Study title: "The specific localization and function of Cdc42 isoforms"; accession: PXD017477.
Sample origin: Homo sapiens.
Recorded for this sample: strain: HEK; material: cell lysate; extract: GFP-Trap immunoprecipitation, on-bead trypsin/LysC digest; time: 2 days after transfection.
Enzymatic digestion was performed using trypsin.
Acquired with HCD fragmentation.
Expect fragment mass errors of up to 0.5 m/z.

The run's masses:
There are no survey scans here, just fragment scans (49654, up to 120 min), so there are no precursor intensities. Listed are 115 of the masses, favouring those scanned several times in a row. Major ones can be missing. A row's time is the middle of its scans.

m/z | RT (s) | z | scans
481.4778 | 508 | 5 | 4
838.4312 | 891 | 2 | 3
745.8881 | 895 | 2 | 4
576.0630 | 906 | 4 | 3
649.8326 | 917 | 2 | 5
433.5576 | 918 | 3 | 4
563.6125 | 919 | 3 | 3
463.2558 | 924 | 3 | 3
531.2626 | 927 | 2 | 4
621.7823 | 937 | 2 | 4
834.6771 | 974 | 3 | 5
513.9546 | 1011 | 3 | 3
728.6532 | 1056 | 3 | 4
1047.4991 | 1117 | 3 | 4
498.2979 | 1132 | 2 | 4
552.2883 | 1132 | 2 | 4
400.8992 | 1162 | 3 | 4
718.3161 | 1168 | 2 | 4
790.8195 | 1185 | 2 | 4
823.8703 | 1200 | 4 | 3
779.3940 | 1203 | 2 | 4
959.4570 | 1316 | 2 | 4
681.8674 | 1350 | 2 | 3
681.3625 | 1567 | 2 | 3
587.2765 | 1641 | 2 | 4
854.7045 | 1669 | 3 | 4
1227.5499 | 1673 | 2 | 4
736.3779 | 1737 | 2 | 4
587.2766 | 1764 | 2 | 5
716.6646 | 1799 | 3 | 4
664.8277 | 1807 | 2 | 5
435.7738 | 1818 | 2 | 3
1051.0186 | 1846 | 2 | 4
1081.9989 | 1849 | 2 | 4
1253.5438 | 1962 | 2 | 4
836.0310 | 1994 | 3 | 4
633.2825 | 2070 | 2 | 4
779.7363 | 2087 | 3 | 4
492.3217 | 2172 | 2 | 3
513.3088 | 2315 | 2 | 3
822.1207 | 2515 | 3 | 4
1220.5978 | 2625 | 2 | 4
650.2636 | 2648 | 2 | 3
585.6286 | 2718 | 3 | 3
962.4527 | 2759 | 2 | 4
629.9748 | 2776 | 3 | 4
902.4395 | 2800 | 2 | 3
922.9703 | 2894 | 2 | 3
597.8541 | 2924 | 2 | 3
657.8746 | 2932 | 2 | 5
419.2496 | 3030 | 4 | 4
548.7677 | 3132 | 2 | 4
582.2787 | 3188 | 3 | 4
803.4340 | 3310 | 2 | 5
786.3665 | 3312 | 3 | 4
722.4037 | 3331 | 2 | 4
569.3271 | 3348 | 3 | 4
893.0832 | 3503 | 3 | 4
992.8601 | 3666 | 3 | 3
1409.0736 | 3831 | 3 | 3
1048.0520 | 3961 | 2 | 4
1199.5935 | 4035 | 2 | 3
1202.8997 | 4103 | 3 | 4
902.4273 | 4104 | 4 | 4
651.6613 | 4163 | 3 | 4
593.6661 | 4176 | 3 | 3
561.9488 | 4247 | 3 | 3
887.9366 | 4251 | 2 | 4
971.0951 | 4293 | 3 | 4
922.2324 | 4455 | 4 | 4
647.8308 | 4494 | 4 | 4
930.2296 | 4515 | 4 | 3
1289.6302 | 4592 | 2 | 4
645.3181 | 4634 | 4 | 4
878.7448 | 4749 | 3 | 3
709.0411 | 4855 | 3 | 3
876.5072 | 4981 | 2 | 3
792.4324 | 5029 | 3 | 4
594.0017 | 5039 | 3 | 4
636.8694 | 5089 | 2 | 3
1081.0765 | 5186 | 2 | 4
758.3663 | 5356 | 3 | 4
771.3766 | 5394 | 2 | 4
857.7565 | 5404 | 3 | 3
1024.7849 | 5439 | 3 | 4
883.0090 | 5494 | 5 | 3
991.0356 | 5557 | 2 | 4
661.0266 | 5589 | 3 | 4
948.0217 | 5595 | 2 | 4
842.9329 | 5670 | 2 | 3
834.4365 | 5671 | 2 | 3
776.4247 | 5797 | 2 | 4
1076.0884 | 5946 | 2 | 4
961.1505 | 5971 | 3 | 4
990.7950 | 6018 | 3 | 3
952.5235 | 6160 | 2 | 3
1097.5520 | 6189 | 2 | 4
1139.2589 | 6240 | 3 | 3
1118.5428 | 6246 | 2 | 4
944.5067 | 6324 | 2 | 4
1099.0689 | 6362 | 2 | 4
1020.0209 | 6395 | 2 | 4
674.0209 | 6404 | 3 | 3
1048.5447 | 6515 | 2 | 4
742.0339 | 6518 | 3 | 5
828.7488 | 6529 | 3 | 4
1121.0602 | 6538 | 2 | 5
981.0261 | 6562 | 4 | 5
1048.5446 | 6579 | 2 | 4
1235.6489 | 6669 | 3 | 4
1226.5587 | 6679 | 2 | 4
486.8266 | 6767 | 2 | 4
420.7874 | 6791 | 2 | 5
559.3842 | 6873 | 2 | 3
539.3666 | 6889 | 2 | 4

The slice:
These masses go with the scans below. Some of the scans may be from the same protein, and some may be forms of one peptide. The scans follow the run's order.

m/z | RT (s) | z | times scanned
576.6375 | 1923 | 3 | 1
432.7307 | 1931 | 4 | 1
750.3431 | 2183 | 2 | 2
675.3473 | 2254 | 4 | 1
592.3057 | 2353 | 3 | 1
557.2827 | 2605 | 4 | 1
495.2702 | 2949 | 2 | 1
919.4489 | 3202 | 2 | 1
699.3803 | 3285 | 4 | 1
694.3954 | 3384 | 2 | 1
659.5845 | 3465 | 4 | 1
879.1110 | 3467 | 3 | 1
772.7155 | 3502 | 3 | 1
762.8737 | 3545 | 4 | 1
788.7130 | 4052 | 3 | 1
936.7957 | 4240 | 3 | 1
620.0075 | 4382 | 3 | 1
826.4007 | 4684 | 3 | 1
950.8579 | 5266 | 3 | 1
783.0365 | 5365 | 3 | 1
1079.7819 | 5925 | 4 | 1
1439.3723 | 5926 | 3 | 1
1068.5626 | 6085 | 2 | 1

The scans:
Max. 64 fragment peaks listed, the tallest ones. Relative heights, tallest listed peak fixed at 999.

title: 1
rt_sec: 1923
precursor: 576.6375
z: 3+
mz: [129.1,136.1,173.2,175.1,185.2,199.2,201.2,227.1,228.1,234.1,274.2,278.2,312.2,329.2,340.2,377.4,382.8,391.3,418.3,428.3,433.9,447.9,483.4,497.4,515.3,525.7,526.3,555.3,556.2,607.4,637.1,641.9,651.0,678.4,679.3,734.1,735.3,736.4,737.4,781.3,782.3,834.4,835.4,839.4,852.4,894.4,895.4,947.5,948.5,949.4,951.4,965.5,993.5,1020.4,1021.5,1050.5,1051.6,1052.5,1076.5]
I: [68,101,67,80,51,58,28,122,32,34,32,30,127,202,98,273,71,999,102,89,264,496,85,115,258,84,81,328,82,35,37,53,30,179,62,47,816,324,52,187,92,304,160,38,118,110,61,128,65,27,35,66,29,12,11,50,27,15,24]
Peptide matches:
1. NFRHPEIVGYSVPGR, very high
Protein: Dynamin-binding protein (DNMBP, Q6XZF7)
Peak assignments: Imm-Y (136.1), y1 (175.1), a2 (234.1), b4^2 (278.2), y3-NH3 (312.2), y3 (329.2), b6^2 (391.3), y4 (428.3), b7^2 (447.9), b8^2 (497.4), y5 (515.3), b9^2 (525.7), b4 (555.3), b4 isotope (556.2), b10^2 (607.4), b11-H2O^2 (641.9), b11^2 (651.0), y6 (678.4), y6 isotope (679.3), y13^2 (734.1), y7 (735.3), y7 isotope (736.4), b6 (781.3), b6 isotope (782.3), y8 (834.4), y8 isotope (835.4), b7 (894.4), b7 isotope (895.4), y9 (947.5), y9 isotope (948.5), b8 (993.5), b9 (1050.5), b9 isotope (1051.6), y10 (1076.5)

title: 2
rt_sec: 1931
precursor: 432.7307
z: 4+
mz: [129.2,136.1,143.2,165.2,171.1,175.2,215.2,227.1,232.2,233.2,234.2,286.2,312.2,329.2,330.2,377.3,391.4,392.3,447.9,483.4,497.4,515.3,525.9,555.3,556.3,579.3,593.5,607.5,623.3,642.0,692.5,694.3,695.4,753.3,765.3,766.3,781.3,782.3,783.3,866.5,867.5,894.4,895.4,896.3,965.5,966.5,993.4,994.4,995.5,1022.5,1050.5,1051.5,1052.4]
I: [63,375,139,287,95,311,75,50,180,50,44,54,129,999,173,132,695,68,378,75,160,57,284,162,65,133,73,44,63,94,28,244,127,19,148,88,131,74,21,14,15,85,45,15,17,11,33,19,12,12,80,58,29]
Same neutral mass as scan 1, at another charge and at about the same time. Recurring here: scan 1's b8, b8^2, b9, b9^2, b10^2, y1, y3 and y5.
Peptide matches:
1. NFRHPEIVGYSVPGR, very high
Protein: Dynamin-binding protein (DNMBP, Q6XZF7)
Peak assignments: Imm-Y (136.1), y3^2 (165.2), y1 (175.2), y2 (232.2), y3-NH3 (312.2), y3 (329.2), b6^2 (391.4), b7^2 (447.9), b8^2 (497.4), y5 (515.3), b9^2 (525.9), b4 (555.3), b4 isotope (556.3), b10^2 (607.5), b11-H2O^2 (642.0), b6 (781.3), b6 isotope (782.3), b7 (894.4), b7 isotope (895.4), b8 (993.4), b8 isotope (994.4), b9 (1050.5), b9 isotope (1051.5)

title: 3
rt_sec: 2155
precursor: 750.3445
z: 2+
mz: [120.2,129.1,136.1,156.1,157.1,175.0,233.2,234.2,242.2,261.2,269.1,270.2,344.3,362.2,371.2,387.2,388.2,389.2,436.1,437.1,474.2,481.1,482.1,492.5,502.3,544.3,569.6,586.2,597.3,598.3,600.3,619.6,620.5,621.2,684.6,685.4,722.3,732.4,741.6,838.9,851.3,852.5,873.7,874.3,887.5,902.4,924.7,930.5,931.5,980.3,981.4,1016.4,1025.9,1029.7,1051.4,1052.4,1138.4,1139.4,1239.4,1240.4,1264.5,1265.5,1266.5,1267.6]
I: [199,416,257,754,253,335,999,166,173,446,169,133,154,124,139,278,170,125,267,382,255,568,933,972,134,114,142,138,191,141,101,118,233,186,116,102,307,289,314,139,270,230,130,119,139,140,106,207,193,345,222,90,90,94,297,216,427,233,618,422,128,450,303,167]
Peptide matches:
1. LFTSAEETFSHCK, high
Protein: Protein arginine N-methyltransferase 3 (PRMT3, O60678)
Peak assignments: y1-H2O (129.1), a2 (233.2), b2 (261.2), b3 (362.2), y3 (387.2), y4 (474.2), b5-H2O (502.3), y11^2 (620.5), y5 (621.2), y6 (722.3), parent-H2O^2 (741.6), y7 (851.3), y8 (980.3), y8 isotope (981.4), y9 (1051.4), y9 isotope (1052.4), y10 (1138.4), y10 isotope (1139.4), y11 (1239.4), y11 isotope (1240.4)

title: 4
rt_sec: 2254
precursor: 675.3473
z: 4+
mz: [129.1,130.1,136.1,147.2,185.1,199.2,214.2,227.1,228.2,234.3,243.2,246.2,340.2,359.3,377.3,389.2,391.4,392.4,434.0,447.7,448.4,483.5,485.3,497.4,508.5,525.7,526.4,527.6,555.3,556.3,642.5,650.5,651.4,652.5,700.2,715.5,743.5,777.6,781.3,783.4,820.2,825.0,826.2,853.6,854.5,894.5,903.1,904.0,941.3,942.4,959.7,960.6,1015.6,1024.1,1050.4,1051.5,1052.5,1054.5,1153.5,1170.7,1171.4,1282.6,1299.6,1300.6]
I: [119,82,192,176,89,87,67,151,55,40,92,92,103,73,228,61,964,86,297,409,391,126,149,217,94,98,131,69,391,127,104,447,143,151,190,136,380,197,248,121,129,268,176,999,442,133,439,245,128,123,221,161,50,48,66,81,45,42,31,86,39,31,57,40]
Compared with scan 2, the neutral mass is about 970.47 Da heavier. The peaks in common include scan 2's b4, b6, b6^2, b7, b7^2, b8^2, b9 and b9^2. Shifted by that mass, divided by the ion's charge: that scan's y3 to 1299.6 (y12 here), y3^2 to 650.5 (y12^2 here).
Peptide matches:
1. NFRHPEIVGYSVPGRN[+0.9840]GQSQDLVK, moderate
2. NFRHPEIVGYSVPGRNGQSQ[+0.9840]DLVK, very low
3. NFRHPEIVGYSVPGRNGQ[+0.9840]SQDLVK, very low
Same sequence; the site is what is uncertain.
Protein: Dynamin-binding protein (DNMBP, Q6XZF7)
Peak assignments, taking the likeliest candidate: y1-H2O (129.1), Imm-Y (136.1), y1 (147.2), a2 (234.3), y2 (246.2), y3 (359.3), b6^2 (391.4), y12^3 (434.0), b7^2 (447.7), b8^2 (497.4), b9^2 (525.7), b4 (555.3), b4 isotope (556.3), y12^2 (650.5), b5 (652.5), y13^2 or b12^2 (700.2), y20^3 (715.5), y14^2 (743.5), b14^2 (777.6), b6 (781.3), y15^2 (825.0), y16^2 (853.6), b7 (894.5), y17^2 (903.1), b17^2 (941.3), y18^2 (959.7), y19^2 (1024.1), b9 (1050.4), b21^2 (1170.7), y12 (1299.6)

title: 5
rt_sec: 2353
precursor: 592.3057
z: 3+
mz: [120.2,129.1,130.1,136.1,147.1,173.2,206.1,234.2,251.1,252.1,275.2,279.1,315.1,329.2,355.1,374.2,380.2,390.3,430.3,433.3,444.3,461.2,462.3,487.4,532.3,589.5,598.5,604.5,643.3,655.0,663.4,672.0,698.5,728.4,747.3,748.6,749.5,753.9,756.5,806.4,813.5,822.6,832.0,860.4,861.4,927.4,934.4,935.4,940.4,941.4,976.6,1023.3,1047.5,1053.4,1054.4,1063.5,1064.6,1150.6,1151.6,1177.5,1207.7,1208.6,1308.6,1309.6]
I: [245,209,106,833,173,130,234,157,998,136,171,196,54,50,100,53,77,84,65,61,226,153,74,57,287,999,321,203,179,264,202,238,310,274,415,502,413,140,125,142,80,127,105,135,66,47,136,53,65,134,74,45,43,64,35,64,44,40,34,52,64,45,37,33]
Peptide matches:
1. MFTSTGSSGLYKAPLSK, very high
Protein: Ubiquitin-associated domain-containing protein 2 (UBAC2, Q8NBM4)
Peak assignments: Imm-F (120.2), y1-H2O (129.1), Imm-Y (136.1), y1 (147.1), y2 (234.2), a2 (251.1), b2 (279.1), y3-H2O (329.2), b3 (380.2), y4 (444.3), y10^2 (532.3), y12^2 (604.5), y6 (643.3), y13^2 (655.0), y14^2 (698.5), y15^2 (748.6), y7 (806.4), y16-H2O^2 (813.5), y16^2 (822.6), y9 (976.6), y10 (1063.5), y10 isotope (1064.6), y11 (1150.6), y11 isotope (1151.6), y12 (1207.7), y12 isotope (1208.6), y13 (1308.6), y13 isotope (1309.6)

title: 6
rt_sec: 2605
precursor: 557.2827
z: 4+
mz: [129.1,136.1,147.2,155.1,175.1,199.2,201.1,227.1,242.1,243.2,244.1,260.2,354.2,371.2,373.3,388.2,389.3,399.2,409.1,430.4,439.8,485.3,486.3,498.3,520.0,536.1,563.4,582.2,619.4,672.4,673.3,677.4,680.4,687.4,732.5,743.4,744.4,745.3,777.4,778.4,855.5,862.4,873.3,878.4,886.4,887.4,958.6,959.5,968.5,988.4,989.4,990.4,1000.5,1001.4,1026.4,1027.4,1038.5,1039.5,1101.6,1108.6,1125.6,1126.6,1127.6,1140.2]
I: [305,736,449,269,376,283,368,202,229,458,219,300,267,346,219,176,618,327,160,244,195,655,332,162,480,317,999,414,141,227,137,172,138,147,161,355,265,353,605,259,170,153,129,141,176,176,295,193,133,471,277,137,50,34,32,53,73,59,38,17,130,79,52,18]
Peptide matches:
1. KGANPNYQDISGCTPLHLAAR, high
Protein: E3 ubiquitin-protein ligase HACE1 (HACE1, Q8IYU2)
Peak assignments: b3^2 (129.1), Imm-Y (136.1), y1 (175.1), b4-NH3 (354.2), b4 (371.2), b7^2 (373.3), y7^2 (389.3), y4 (430.4), y8^2 (439.8), y10^2 (520.0), y11^2 (563.4), b6 (582.2), y13^2 (677.4), y6 (680.4), y14-H2O^2 (732.5), b7 (745.3), y7 (777.4), y7 isotope (778.4), b8-H2O (855.5), b8 (873.3), y8 (878.4), b9 (988.4), b9 isotope (989.4), b20^2 (1026.4), y10 (1038.5), y10 isotope (1039.5), b10 (1101.6), y11 (1125.6), y11 isotope (1126.6)

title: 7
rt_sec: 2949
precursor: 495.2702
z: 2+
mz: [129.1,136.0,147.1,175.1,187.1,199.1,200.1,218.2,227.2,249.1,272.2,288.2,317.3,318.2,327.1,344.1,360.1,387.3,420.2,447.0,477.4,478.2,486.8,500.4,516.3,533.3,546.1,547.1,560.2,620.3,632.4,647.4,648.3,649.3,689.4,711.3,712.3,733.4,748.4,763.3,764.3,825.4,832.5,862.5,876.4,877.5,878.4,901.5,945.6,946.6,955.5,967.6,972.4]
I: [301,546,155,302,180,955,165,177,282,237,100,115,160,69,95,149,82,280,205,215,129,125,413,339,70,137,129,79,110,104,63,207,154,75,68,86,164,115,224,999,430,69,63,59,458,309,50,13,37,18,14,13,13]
Peptide matches:
1. ILDDICVAK, high
Protein: Lysine--tRNA ligase (KARS1, Q15046)
Peak assignments: y1-H2O (129.1), y1 (147.1), a2 (199.1), y2 (218.2), b2 (227.2), y3 (317.3), y4 (420.2), y5-NH3 (516.3), y5 (533.3), y6 (648.3), y6 isotope (649.3), y7 (763.3), y7 isotope (764.3), b8-H2O (825.4), y8 (876.4), y8 isotope (877.5)

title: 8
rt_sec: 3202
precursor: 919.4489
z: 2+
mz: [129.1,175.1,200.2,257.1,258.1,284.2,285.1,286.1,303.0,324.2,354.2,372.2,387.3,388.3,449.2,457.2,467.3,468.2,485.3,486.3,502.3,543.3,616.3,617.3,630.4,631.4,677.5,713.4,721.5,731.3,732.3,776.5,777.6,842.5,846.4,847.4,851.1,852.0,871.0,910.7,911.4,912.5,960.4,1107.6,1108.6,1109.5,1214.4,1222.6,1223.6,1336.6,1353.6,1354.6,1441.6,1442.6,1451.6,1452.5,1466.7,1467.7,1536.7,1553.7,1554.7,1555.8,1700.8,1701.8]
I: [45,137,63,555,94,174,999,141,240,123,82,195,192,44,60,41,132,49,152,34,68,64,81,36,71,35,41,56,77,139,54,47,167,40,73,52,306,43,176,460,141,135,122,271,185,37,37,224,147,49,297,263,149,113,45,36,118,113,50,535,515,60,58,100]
Peptide matches:
1. HFSIMDFNSEKDIVR, very high
Protein: Dynamin-binding protein (DNMBP, Q6XZF7)
Peak assignments: y1 (175.1), a2 (257.1), b2 (285.1), b3-H2O (354.2), b3 (372.2), y3 (387.3), y3 isotope (388.3), a4 (457.2), b4-H2O (467.3), b4 (485.3), b4 isotope (486.3), y4 (502.3), b5 (616.3), b5 isotope (617.3), y5 (630.4), y5 isotope (631.4), y11^2 (677.5), b6-H2O (713.4), b6 (731.3), b6 isotope (732.3), y13^2 (777.6), y7 (846.4), y14^2 (851.1), parent-H2O^2 (910.7), y8 (960.4), y9 (1107.6), y9 isotope (1108.6), y10 (1222.6), y10 isotope (1223.6), y11 (1353.6), y11 isotope (1354.6), b12 (1451.6), b12 isotope (1452.5), y12 (1466.7), y12 isotope (1467.7), y13 (1553.7), y13 isotope (1554.7), y14 (1700.8)

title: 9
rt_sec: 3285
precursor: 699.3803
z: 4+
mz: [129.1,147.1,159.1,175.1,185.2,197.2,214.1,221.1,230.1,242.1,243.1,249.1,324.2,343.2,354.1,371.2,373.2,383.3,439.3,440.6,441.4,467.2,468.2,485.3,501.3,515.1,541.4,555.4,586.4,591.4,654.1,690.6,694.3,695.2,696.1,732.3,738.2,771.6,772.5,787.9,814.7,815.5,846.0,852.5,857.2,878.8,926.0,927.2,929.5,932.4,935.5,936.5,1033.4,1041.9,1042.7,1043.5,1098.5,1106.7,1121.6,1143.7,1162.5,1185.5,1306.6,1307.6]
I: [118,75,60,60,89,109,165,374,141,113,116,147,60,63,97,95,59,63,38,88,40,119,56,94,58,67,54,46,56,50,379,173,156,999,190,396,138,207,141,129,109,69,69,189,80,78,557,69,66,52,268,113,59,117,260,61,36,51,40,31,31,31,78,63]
Peptide matches:
1. QLELVEPSGWIHVPLTDNHKKPTR, very high
Protein: Anaphase-promoting complex subunit 10 (ANAPC10, Q9UM13)
Peak assignments: Imm-W (159.1), y1 (175.1), a2 (214.1), b2 (242.1), a3 (343.2), b3-NH3 (354.1), b3 (371.2), y3 (373.2), b4-NH3 (467.2), y4 (501.3), a5 (555.4), y11^2 (654.1), b6-H2O or y12-H2O^2 (694.3), y19-H2O^3 (732.3), y19^3 (738.2), b9-H2O (935.5), y18^2 (1041.9), y19^2 (1106.7), b10-H2O (1121.6), y11 (1306.6), y11 isotope (1307.6)

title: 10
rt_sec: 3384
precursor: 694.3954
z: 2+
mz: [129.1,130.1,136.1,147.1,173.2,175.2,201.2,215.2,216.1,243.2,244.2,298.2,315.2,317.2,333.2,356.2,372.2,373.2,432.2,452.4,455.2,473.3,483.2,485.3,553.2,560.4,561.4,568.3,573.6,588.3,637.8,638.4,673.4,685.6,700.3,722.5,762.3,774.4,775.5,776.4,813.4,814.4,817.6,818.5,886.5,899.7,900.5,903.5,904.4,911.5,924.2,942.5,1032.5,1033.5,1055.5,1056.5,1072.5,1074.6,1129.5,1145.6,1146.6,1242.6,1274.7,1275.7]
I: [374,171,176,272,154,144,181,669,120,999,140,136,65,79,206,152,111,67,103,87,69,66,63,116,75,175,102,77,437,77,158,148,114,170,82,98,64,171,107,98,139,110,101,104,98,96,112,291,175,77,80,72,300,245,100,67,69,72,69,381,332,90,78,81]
Peptide matches:
1. IELEETIKVWK, very high
Protein: NADH dehydrogenase [ubiquinone] 1 alpha subcomplex subunit 6 (NDUFA6, P56556)
Peak assignments: y1-H2O (129.1), y1 (147.1), a2 (215.2), b2 (243.2), y2-H2O (315.2), y2 (333.2), b3 (356.2), y3 (432.2), y7^2 (452.4), b4 (485.3), y4 (560.4), y9^2 (573.6), y10^2 (637.8), y5 (673.4), parent-H2O^2 (685.6), y6 (774.4), y6 isotope (775.5), y7-NH3 (886.5), y7 (903.5), y7 isotope (904.4), y8 (1032.5), y8 isotope (1033.5), b9 (1055.5), b9 isotope (1056.5), y9 (1145.6), y9 isotope (1146.6), y10 (1274.7)

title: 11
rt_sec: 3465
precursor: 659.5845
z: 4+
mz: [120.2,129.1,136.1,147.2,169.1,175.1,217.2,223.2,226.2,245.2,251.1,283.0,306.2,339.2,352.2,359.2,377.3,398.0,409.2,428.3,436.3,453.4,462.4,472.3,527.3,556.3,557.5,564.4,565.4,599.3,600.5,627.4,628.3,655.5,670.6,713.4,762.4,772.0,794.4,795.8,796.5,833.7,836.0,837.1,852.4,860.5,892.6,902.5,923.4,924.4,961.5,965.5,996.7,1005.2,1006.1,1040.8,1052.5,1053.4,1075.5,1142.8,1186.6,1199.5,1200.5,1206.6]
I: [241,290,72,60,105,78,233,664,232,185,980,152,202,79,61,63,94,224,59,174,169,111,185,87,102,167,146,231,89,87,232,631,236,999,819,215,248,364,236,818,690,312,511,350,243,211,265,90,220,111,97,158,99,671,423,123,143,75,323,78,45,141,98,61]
Peptide matches:
1. HLTGFAPQIKDEVFEETEKNFR, very high
Protein: Dynamin-binding protein (DNMBP, Q6XZF7)
Peak assignments: Imm-F (120.2), y1 (175.1), a2 (223.2), b2 (251.1), b3 (352.2), b4 (409.2), y3 (436.3), y7^2 (462.4), b5 (556.3), y4 (564.4), y4 isotope (565.4), a6 (599.3), y9^2 (600.5), b6 (627.4), b6 isotope (628.3), y16^3 (670.6), y12^2 (772.0), y6 (794.4), y20^3 (795.8), y21^3 (833.7), y13^2 (836.0), b8 (852.4), y14^2 (892.6), y7 (923.4), y7 isotope (924.4), b9 (965.5), y16^2 (1005.2), y17^2 (1040.8), y8 (1052.5), y8 isotope (1053.4), b10-H2O (1075.5), y19^2 (1142.8), y9 (1199.5), y9 isotope (1200.5)

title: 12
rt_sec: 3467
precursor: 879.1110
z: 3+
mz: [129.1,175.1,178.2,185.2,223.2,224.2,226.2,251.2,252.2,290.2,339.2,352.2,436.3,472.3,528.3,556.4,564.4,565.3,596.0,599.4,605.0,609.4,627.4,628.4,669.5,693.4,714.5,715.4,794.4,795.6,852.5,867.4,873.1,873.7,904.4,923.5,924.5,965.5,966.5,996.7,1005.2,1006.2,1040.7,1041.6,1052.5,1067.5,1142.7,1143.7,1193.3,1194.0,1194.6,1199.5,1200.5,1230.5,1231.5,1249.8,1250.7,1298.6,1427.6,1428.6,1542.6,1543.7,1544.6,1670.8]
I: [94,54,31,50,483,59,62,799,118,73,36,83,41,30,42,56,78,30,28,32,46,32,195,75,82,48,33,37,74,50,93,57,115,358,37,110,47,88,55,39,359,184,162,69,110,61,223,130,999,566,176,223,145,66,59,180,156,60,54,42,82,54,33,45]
The same neutral mass as scan 11, at another charge and at about the same time. Shared peaks include that scan's y4, y6, y7, y8, y9, y16^2, y17^2 and y19^2.
Peptide matches:
1. HLTGFAPQIKDEVFEETEKNFR, very high
Protein: Dynamin-binding protein (DNMBP, Q6XZF7)
Peak assignments: y1 (175.1), a2 (223.2), b2 (251.2), b3 (352.2), y3 (436.3), a5 (528.3), b5 (556.4), y4 (564.4), y4 isotope (565.3), a6 (599.4), b11^2 (605.0), b6-H2O (609.4), b6 (627.4), b6 isotope (628.4), b12^2 (669.5), y5 (693.4), y11^2 (714.5), y6 (794.4), b8 (852.5), parent-H2O^3 (873.1), y7 (923.5), y7 isotope (924.5), b9 (965.5), b9 isotope (966.5), y16^2 (1005.2), y17^2 (1040.7), y8 (1052.5), y19^2 (1142.7), y20^2 (1193.3), y9 (1199.5), y9 isotope (1200.5), y21^2 (1249.8), y10 (1298.6), y11 (1427.6), y11 isotope (1428.6), y12 (1542.6), y12 isotope (1543.7), y13 (1670.8)

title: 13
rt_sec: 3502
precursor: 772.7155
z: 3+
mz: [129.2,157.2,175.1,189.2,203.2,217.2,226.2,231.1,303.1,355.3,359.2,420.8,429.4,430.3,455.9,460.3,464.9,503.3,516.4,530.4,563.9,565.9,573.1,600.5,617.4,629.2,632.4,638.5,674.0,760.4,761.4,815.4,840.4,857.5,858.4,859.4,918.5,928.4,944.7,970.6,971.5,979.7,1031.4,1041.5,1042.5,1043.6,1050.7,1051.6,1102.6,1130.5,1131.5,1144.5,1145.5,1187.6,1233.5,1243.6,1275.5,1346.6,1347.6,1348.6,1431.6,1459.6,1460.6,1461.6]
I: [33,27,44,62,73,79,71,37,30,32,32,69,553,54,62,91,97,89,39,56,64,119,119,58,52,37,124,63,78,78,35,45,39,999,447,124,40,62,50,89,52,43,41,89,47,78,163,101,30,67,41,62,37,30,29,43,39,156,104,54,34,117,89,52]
Peptide matches:
1. LCPDTRVEETMALPQEGSLAR, high
Protein: Dynamin-binding protein (DNMBP, Q6XZF7)
Peak assignments: y1-H2O (157.2), y1 (175.1), a2 (189.2), b2 (217.2), y3 (359.2), y8^2 or b4 (429.4), y5 (503.3), b5 (530.4), b10-H2O^2 (563.9), b10^2 (573.1), y6 (632.4), b11^2 (638.5), b12^2 (674.0), y7 (760.4), y7 isotope (761.4), y8 (857.5), y8 isotope (858.4), y17^2 (944.7), y9 (970.6), y9 isotope (971.5), b18^2 (979.7), y10 (1041.5), y10 isotope (1042.5), b9 (1043.6), y19^2 (1050.7), b10 (1144.5), b10 isotope (1145.5), b11 (1275.5), b12 (1346.6), b12 isotope (1347.6), b13 (1459.6), b13 isotope (1460.6)

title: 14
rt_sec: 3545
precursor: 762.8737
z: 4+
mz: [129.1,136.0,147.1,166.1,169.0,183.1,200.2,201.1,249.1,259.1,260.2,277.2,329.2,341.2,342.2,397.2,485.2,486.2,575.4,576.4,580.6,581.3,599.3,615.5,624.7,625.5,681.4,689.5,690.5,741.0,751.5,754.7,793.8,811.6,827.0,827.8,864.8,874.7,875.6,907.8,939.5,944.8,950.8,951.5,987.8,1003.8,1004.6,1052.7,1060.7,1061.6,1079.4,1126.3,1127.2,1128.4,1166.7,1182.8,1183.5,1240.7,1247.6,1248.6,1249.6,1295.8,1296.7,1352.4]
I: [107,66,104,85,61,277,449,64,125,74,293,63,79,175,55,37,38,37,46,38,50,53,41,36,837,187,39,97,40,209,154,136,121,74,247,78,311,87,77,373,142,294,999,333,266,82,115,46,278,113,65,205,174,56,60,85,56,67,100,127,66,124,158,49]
Peptide matches:
1. AQEELNLMLEEKQDESSRAETLEDLK, very high
Protein: Dynamin-binding protein (DNMBP, Q6XZF7)
Peak assignments: y1-H2O (129.1), y1 (147.1), b2-NH3 (183.1), b2 (200.2), y2 (260.2), b3 (329.2), y10^2 (581.3), y5-H2O (599.3), y11^2 (624.7), y12^2 (689.5), y19^3 (751.5), y21^3 (827.0), y22^3 (864.8), y15^2 (874.7), y23^3 (907.8), y16^2 (939.5), b16^2 or y24-H2O^3 (944.8), y24^3 (950.8), b17^2 or y25-NH3^3 (987.8), y17^2 (1003.8), y18^2 (1060.7), y19^2 (1126.3), y20^2 (1182.8), y11 (1248.6), y11 isotope (1249.6)

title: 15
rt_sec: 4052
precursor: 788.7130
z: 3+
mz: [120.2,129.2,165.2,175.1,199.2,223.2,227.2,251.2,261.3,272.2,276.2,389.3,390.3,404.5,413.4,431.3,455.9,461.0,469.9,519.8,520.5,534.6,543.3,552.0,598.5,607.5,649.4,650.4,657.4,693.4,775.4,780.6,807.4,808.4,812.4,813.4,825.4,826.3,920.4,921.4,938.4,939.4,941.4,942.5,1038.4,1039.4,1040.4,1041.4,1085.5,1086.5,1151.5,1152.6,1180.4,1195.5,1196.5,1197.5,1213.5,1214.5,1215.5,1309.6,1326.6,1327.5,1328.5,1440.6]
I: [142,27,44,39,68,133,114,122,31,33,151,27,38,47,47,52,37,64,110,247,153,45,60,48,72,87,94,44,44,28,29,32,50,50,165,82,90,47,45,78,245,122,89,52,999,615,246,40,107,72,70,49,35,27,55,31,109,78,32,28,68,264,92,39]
Peptide matches:
1. QWHSQSALFQIPEYSMGQAR, very high
Protein: Dynamin-binding protein (DNMBP, Q6XZF7)
Peak assignments: Imm-F (120.2), y1 (175.1), y4 (431.3), b8^2 (469.9), y9^2 (519.8), b9^2 (543.3), b10^2 (607.5), y6 (649.4), b7-H2O (807.4), y7 (812.4), y7 isotope (813.4), b7 (825.4), b7 isotope (826.3), b8-H2O (920.4), b8-NH3 (921.4), b8 (938.4), b8 isotope (939.4), y8 (941.4), y8 isotope (942.5), y9 (1038.4), y9 isotope (1039.4), b9 (1085.5), y10 (1151.5), y10 isotope (1152.6), b10-H2O (1195.5), b10-NH3 (1196.5), b10-NH3 isotope (1197.5), b10 (1213.5), b10 isotope (1214.5), b11 (1326.6)

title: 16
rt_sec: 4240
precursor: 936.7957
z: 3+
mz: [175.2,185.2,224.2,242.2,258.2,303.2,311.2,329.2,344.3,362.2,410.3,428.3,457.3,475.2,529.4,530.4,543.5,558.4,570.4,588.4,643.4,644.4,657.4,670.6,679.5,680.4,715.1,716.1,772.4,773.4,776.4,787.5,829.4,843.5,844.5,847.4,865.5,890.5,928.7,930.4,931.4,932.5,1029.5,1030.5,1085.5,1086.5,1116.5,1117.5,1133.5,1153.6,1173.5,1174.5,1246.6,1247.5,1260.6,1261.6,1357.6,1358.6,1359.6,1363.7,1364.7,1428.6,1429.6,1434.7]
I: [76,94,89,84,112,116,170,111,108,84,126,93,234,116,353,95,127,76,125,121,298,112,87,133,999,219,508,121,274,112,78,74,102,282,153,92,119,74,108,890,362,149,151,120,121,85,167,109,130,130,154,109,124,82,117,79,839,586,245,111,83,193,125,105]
Peptide matches:
1. EMTLLSSQSSSLVAP[+15.9949]SGSVSAENPEQR as its M+1 isotope, high
Protein: Dynamin-binding protein (DNMBP, Q6XZF7)
Peak assignments: y1 (175.2), y2 (303.2), b3 (362.2), b4 (475.2), y4 (529.4), y4 isotope (530.4), b5-H2O (570.4), b5 (588.4), y5 (643.4), y5 isotope (644.4), b6-H2O (657.4), y6 (772.4), y6 isotope (773.4), y7 (843.5), y7 isotope (844.5), b8 (890.5), y8 (930.4), y8 isotope (931.4), y9 (1029.5), y9 isotope (1030.5), y10 (1116.5), y10 isotope (1117.5), b11-H2O (1133.5), y11 (1173.5), y11 isotope (1174.5), b12-H2O (1246.6), b12-H2O isotope (1247.5), y12 (1260.6), y12 isotope (1261.6), b13 (1363.7), b13 isotope (1364.7), b14 (1434.7)

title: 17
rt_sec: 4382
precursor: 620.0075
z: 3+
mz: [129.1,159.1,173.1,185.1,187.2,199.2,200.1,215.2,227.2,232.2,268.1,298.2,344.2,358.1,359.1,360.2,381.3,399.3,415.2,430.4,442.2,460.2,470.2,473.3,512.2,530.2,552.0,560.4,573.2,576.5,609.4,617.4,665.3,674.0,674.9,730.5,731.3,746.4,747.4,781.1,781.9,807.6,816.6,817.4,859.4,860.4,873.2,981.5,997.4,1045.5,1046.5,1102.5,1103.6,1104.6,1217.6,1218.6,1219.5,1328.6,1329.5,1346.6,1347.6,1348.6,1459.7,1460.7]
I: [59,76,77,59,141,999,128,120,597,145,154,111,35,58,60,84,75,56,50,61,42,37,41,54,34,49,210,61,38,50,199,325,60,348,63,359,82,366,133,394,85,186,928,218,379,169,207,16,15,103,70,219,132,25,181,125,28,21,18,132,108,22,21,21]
Peptide matches:
1. ILATLEDGWLEGSLKGR, very high
Protein: Dynamin-binding protein (DNMBP, Q6XZF7)
Peak assignments: Imm-W (159.1), a2 (199.2), y2-NH3 (215.2), b2 (227.2), y2 (232.2), b3 (298.2), y3 (360.2), b4-H2O (381.3), b4 (399.3), y8^2 (430.4), y4 (473.3), b5 (512.2), y10^2 (552.0), y5 (560.4), y11^2 (609.4), y6 (617.4), y12^2 (674.0), y13^2 (730.5), y7 (746.4), y7 isotope (747.4), y14^2 (781.1), y15-H2O^2 (807.6), y15^2 (816.6), y8 (859.4), y8 isotope (860.4), y16^2 (873.2), b9-H2O (981.5), y9 (1045.5), y9 isotope (1046.5), y10 (1102.5), y10 isotope (1103.6), y11 (1217.6), y11 isotope (1218.6), y12-H2O (1328.6), y12-H2O isotope (1329.5), y12 (1346.6), y12 isotope (1347.6), y13 (1459.7), y13 isotope (1460.7)

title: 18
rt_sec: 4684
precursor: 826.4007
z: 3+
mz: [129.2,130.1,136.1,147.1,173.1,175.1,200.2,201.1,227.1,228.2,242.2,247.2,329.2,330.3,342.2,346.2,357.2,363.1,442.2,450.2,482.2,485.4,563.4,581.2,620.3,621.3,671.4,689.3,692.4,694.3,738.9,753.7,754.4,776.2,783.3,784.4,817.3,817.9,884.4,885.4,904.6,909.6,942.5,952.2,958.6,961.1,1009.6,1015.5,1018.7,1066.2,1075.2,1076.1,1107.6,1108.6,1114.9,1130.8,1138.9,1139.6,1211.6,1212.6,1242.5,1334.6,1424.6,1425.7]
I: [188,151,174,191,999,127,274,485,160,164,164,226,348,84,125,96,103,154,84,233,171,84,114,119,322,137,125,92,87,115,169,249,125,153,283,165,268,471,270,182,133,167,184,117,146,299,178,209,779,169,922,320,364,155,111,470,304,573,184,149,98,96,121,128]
Peptide matches:
1. SIQLDLERYSEQMTYGISSEK, very high
Protein: Inhibitor of nuclear factor kappa-B kinase subunit alpha (CHUK, O15111)
Peak assignments: y1-H2O (129.2), Imm-Y (136.1), y1 (147.1), a2 (173.1), b2 (201.1), b3 (329.2), y3 (363.1), b4 (442.2), y4 (450.2), y5 (563.4), y6 (620.3), y6 isotope (621.3), y12-H2O^2 (671.4), y7 (783.3), y7 isotope (784.4), y8 (884.4), y8 isotope (885.4), y15^2 (904.6), y16^2 (961.1), y17-H2O^2 (1009.6), y9 (1015.5), y17^2 (1018.7), y18^2 (1075.2), y19^2 (1138.9), b11 (1334.6)

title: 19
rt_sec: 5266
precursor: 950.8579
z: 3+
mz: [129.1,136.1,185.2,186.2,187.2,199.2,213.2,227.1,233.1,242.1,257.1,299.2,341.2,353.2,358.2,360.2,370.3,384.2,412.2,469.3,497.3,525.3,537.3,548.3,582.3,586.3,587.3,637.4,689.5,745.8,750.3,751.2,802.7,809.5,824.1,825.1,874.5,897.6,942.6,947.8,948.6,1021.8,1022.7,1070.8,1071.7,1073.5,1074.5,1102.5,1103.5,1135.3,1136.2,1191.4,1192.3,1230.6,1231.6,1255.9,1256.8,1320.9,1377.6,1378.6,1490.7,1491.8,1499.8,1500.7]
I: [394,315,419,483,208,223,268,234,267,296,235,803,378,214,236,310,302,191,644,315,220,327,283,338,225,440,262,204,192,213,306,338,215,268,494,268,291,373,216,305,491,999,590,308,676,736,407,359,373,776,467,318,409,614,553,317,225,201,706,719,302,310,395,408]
Peptide matches:
1. VLQQLQVFTFFPESLPATKKPFER, very high
Protein: Dynamin-binding protein (DNMBP, Q6XZF7)
Peak assignments: a2 (185.2), b2 (213.2), b3 (341.2), b4 (469.3), y9^2 (537.3), y4 (548.3), b5 (582.3), y11^2 (637.4), y13^2 (750.3), b7 (809.5), y14^2 (824.1), y15^2 (897.6), y16^2 (947.8), y17^2 (1021.8), y18^2 (1070.8), y9 (1073.5), y9 isotope (1074.5), y19^2 (1135.3), y21^2 (1255.9), y13 (1499.8), y13 isotope (1500.7)

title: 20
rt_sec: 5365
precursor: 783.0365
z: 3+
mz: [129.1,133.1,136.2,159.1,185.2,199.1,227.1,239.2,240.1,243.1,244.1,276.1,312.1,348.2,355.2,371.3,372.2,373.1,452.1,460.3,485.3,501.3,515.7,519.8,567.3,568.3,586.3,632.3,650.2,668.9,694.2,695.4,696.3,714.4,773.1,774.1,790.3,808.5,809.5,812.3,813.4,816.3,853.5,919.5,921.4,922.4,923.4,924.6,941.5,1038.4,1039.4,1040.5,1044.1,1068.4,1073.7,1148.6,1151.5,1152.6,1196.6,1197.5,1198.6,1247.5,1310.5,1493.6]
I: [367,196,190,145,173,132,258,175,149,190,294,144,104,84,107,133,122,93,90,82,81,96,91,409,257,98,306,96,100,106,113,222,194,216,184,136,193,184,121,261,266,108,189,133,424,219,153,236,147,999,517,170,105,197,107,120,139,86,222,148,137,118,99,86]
Against scan 15, this peptide measures about 17.03 Da lighter. Shared peaks include that scan's y7, y8, y9, y9^2 and y10. Moved by the same mass: that scan's b7 to 808.5, b8 to 921.4, b9 to 1068.4, b10 to 1196.6.
Peptide matches:
1. [-17.0265]-QWHSQSALFQIPEYSMGQAR, high
Protein: Dynamin-binding protein (DNMBP, Q6XZF7)
Peak assignments: Imm-Y (136.2), Imm-W (159.1), y9^2 (519.8), y6-NH3 or b5-H2O (632.3), b5 (650.2), b7-H2O (790.3), b7 (808.5), b7 isotope (809.5), y7 (812.3), b8 (921.4), b8 isotope (922.4), y8 (941.5), y9 (1038.4), y9 isotope (1039.4), b9 (1068.4), y10 (1151.5), y10 isotope (1152.6), b10 (1196.6), b10 isotope (1197.5)

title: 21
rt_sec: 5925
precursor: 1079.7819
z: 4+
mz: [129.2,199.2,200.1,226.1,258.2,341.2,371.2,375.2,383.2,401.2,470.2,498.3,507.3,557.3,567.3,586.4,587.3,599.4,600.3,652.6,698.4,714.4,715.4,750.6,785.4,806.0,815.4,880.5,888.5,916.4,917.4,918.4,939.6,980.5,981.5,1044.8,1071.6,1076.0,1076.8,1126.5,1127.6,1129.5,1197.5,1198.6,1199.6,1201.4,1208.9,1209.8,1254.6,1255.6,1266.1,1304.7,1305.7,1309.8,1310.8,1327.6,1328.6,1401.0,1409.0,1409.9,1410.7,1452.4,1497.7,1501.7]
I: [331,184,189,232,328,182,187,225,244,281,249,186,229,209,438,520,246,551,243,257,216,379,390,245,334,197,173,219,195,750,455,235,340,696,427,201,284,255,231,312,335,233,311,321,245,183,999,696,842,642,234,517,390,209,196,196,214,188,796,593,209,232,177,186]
Peptide matches:
1. SPGVEWEMPLATDSPTSDPTEVVNGISSQPQVPFHPNLQK, high
Protein: Dynamin-binding protein (DNMBP, Q6XZF7)
Peak assignments: y1-H2O (129.2), b4 (341.2), y3-NH3 (371.2), b5 (470.2), b9^2 (507.3), y5 (599.4), y5 isotope (600.3), b7 (785.4), b8 (916.4), b8 isotope (917.4), y26^3 (939.6), y8 (980.5), y8 isotope (981.5), b10 (1126.5), b11 (1197.5), y22^2 (1208.9), y23^2 (1266.1), y11 (1304.7), y11 isotope (1305.7), y24^2 (1309.8), y26^2 (1409.0), y27^2 (1452.4), b29-H2O^2 (1497.7), y13-H2O or y28-NH3^2 (1501.7)

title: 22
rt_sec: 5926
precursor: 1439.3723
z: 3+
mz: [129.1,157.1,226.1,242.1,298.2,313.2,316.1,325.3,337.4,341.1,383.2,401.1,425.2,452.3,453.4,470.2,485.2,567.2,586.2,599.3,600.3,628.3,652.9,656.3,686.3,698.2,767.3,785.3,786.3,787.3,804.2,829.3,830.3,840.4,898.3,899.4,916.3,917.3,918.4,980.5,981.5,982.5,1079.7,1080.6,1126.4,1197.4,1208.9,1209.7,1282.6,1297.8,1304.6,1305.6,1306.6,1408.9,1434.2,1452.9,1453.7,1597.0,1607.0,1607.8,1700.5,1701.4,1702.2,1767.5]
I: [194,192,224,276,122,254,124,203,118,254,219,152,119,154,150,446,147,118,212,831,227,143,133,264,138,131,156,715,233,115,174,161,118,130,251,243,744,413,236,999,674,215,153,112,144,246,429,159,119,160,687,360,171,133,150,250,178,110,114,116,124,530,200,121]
Same neutral mass as scan 21, in a different charge state and at about the same time. Shared peaks include that scan's b8, b10, b11, y5, y8, y11, y22^2 and y26^2.
Peptide matches:
1. SPGVEWEMPLATDSPTSDPTEVVNGISSQPQVPFHPNLQK, high
Protein: Dynamin-binding protein (DNMBP, Q6XZF7)
Peak assignments: a2 (157.1), b3 (242.1), a4 (313.2), b4 (341.1), b5 (470.2), y4-NH3 (485.2), y5 (599.3), y5 isotope (600.3), a6 (628.3), y11^2 (652.9), b6 (656.3), b7-H2O (767.3), b7 (785.3), b7 isotope (786.3), b8-H2O (898.3), b8 (916.3), b8 isotope (917.3), y8 (980.5), y8 isotope (981.5), y9 (1079.7), y9 isotope (1080.6), b10 (1126.4), b11 (1197.4), y22^2 (1208.9), y11 (1304.6), y11 isotope (1305.6), y26^2 (1408.9)

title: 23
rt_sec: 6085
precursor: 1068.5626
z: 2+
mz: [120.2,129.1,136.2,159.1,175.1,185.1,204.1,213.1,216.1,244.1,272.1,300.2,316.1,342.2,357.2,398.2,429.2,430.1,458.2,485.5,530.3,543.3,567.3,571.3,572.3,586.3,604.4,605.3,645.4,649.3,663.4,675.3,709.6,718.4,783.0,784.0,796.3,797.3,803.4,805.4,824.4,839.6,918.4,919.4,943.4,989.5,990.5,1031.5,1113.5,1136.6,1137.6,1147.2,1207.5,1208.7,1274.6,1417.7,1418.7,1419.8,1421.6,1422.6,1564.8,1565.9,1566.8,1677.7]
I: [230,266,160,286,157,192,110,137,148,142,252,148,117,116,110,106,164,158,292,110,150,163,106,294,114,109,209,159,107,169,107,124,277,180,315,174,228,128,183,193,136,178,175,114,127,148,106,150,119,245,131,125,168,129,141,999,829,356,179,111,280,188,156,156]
Peptide matches:
1. AAEWLFPLAFSKEDELLR as its M+1 isotope, very high
Protein: NAD(+) hydrolase SARM1 (SARM1, Q6SZW1)
Peak assignments: Imm-F (120.2), Imm-W (159.1), y1 (175.1), a3 (244.1), b3 (272.1), b4 (458.2), y4 (530.3), a5 (543.3), b5 (571.3), b5 isotope (572.3), y10^2 (604.4), y5 (645.4), y12^2 (709.6), b6 (718.4), y13^2 (783.0), b14^2 (803.4), y14^2 (839.6), y8 (989.5), y8 isotope (990.5), y9 (1136.6), y9 isotope (1137.6), y10 (1207.5), y10 isotope (1208.7), y12 (1417.7), y12 isotope (1418.7), y13 (1564.8), y13 isotope (1565.9)

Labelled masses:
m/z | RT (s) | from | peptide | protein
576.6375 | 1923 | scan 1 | NFRHPEIVGYSVPGR | DNMBP
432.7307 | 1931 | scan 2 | NFRHPEIVGYSVPGR | DNMBP
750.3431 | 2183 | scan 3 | LFTSAEETFSHCK | PRMT3
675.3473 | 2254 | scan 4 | NFRHPEIVGYSVPGRN[+0.9840]GQSQDLVK (site uncertain) | DNMBP
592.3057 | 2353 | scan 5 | MFTSTGSSGLYKAPLSK | UBAC2
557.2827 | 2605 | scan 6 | KGANPNYQDISGCTPLHLAAR | HACE1
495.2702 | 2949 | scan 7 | ILDDICVAK | KARS1
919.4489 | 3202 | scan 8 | HFSIMDFNSEKDIVR | DNMBP
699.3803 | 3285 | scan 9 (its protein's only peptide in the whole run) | QLELVEPSGWIHVPLTDNHKKPTR | ANAPC10 (rests on one peptide)
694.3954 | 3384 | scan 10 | IELEETIKVWK | NDUFA6
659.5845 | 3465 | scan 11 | HLTGFAPQIKDEVFEETEKNFR | DNMBP
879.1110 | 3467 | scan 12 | HLTGFAPQIKDEVFEETEKNFR | DNMBP
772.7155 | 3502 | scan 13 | LCPDTRVEETMALPQEGSLAR | DNMBP
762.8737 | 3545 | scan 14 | AQEELNLMLEEKQDESSRAETLEDLK | DNMBP
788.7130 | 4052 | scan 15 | QWHSQSALFQIPEYSMGQAR | DNMBP
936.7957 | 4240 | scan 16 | EMTLLSSQSSSLVAP[+15.9949]SGSVSAENPEQR as its M+1 isotope | DNMBP
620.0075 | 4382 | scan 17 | ILATLEDGWLEGSLKGR | DNMBP
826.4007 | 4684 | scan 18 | SIQLDLERYSEQMTYGISSEK | CHUK
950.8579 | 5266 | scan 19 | VLQQLQVFTFFPESLPATKKPFER | DNMBP
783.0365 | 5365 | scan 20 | [-17.0265]-QWHSQSALFQIPEYSMGQAR | DNMBP
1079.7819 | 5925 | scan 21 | SPGVEWEMPLATDSPTSDPTEVVNGISSQPQVPFHPNLQK | DNMBP
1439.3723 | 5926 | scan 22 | SPGVEWEMPLATDSPTSDPTEVVNGISSQPQVPFHPNLQK | DNMBP
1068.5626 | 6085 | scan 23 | AAEWLFPLAFSKEDELLR as its M+1 isotope | SARM1

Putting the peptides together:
- Scans 1, 2, 4, 8, 11, 12, 13, 14, 15, 16, 17, 19, 20, 21 and 22: 11 peptides of Dynamin-binding protein (DNMBP, Q6XZF7). These scans cover residues 132-151, 272-288, 299-319, 387-426, 576-590, 711-736, 754-780, 1010-1031, 1228-1251 and 1468-1491 of its 1577 residues.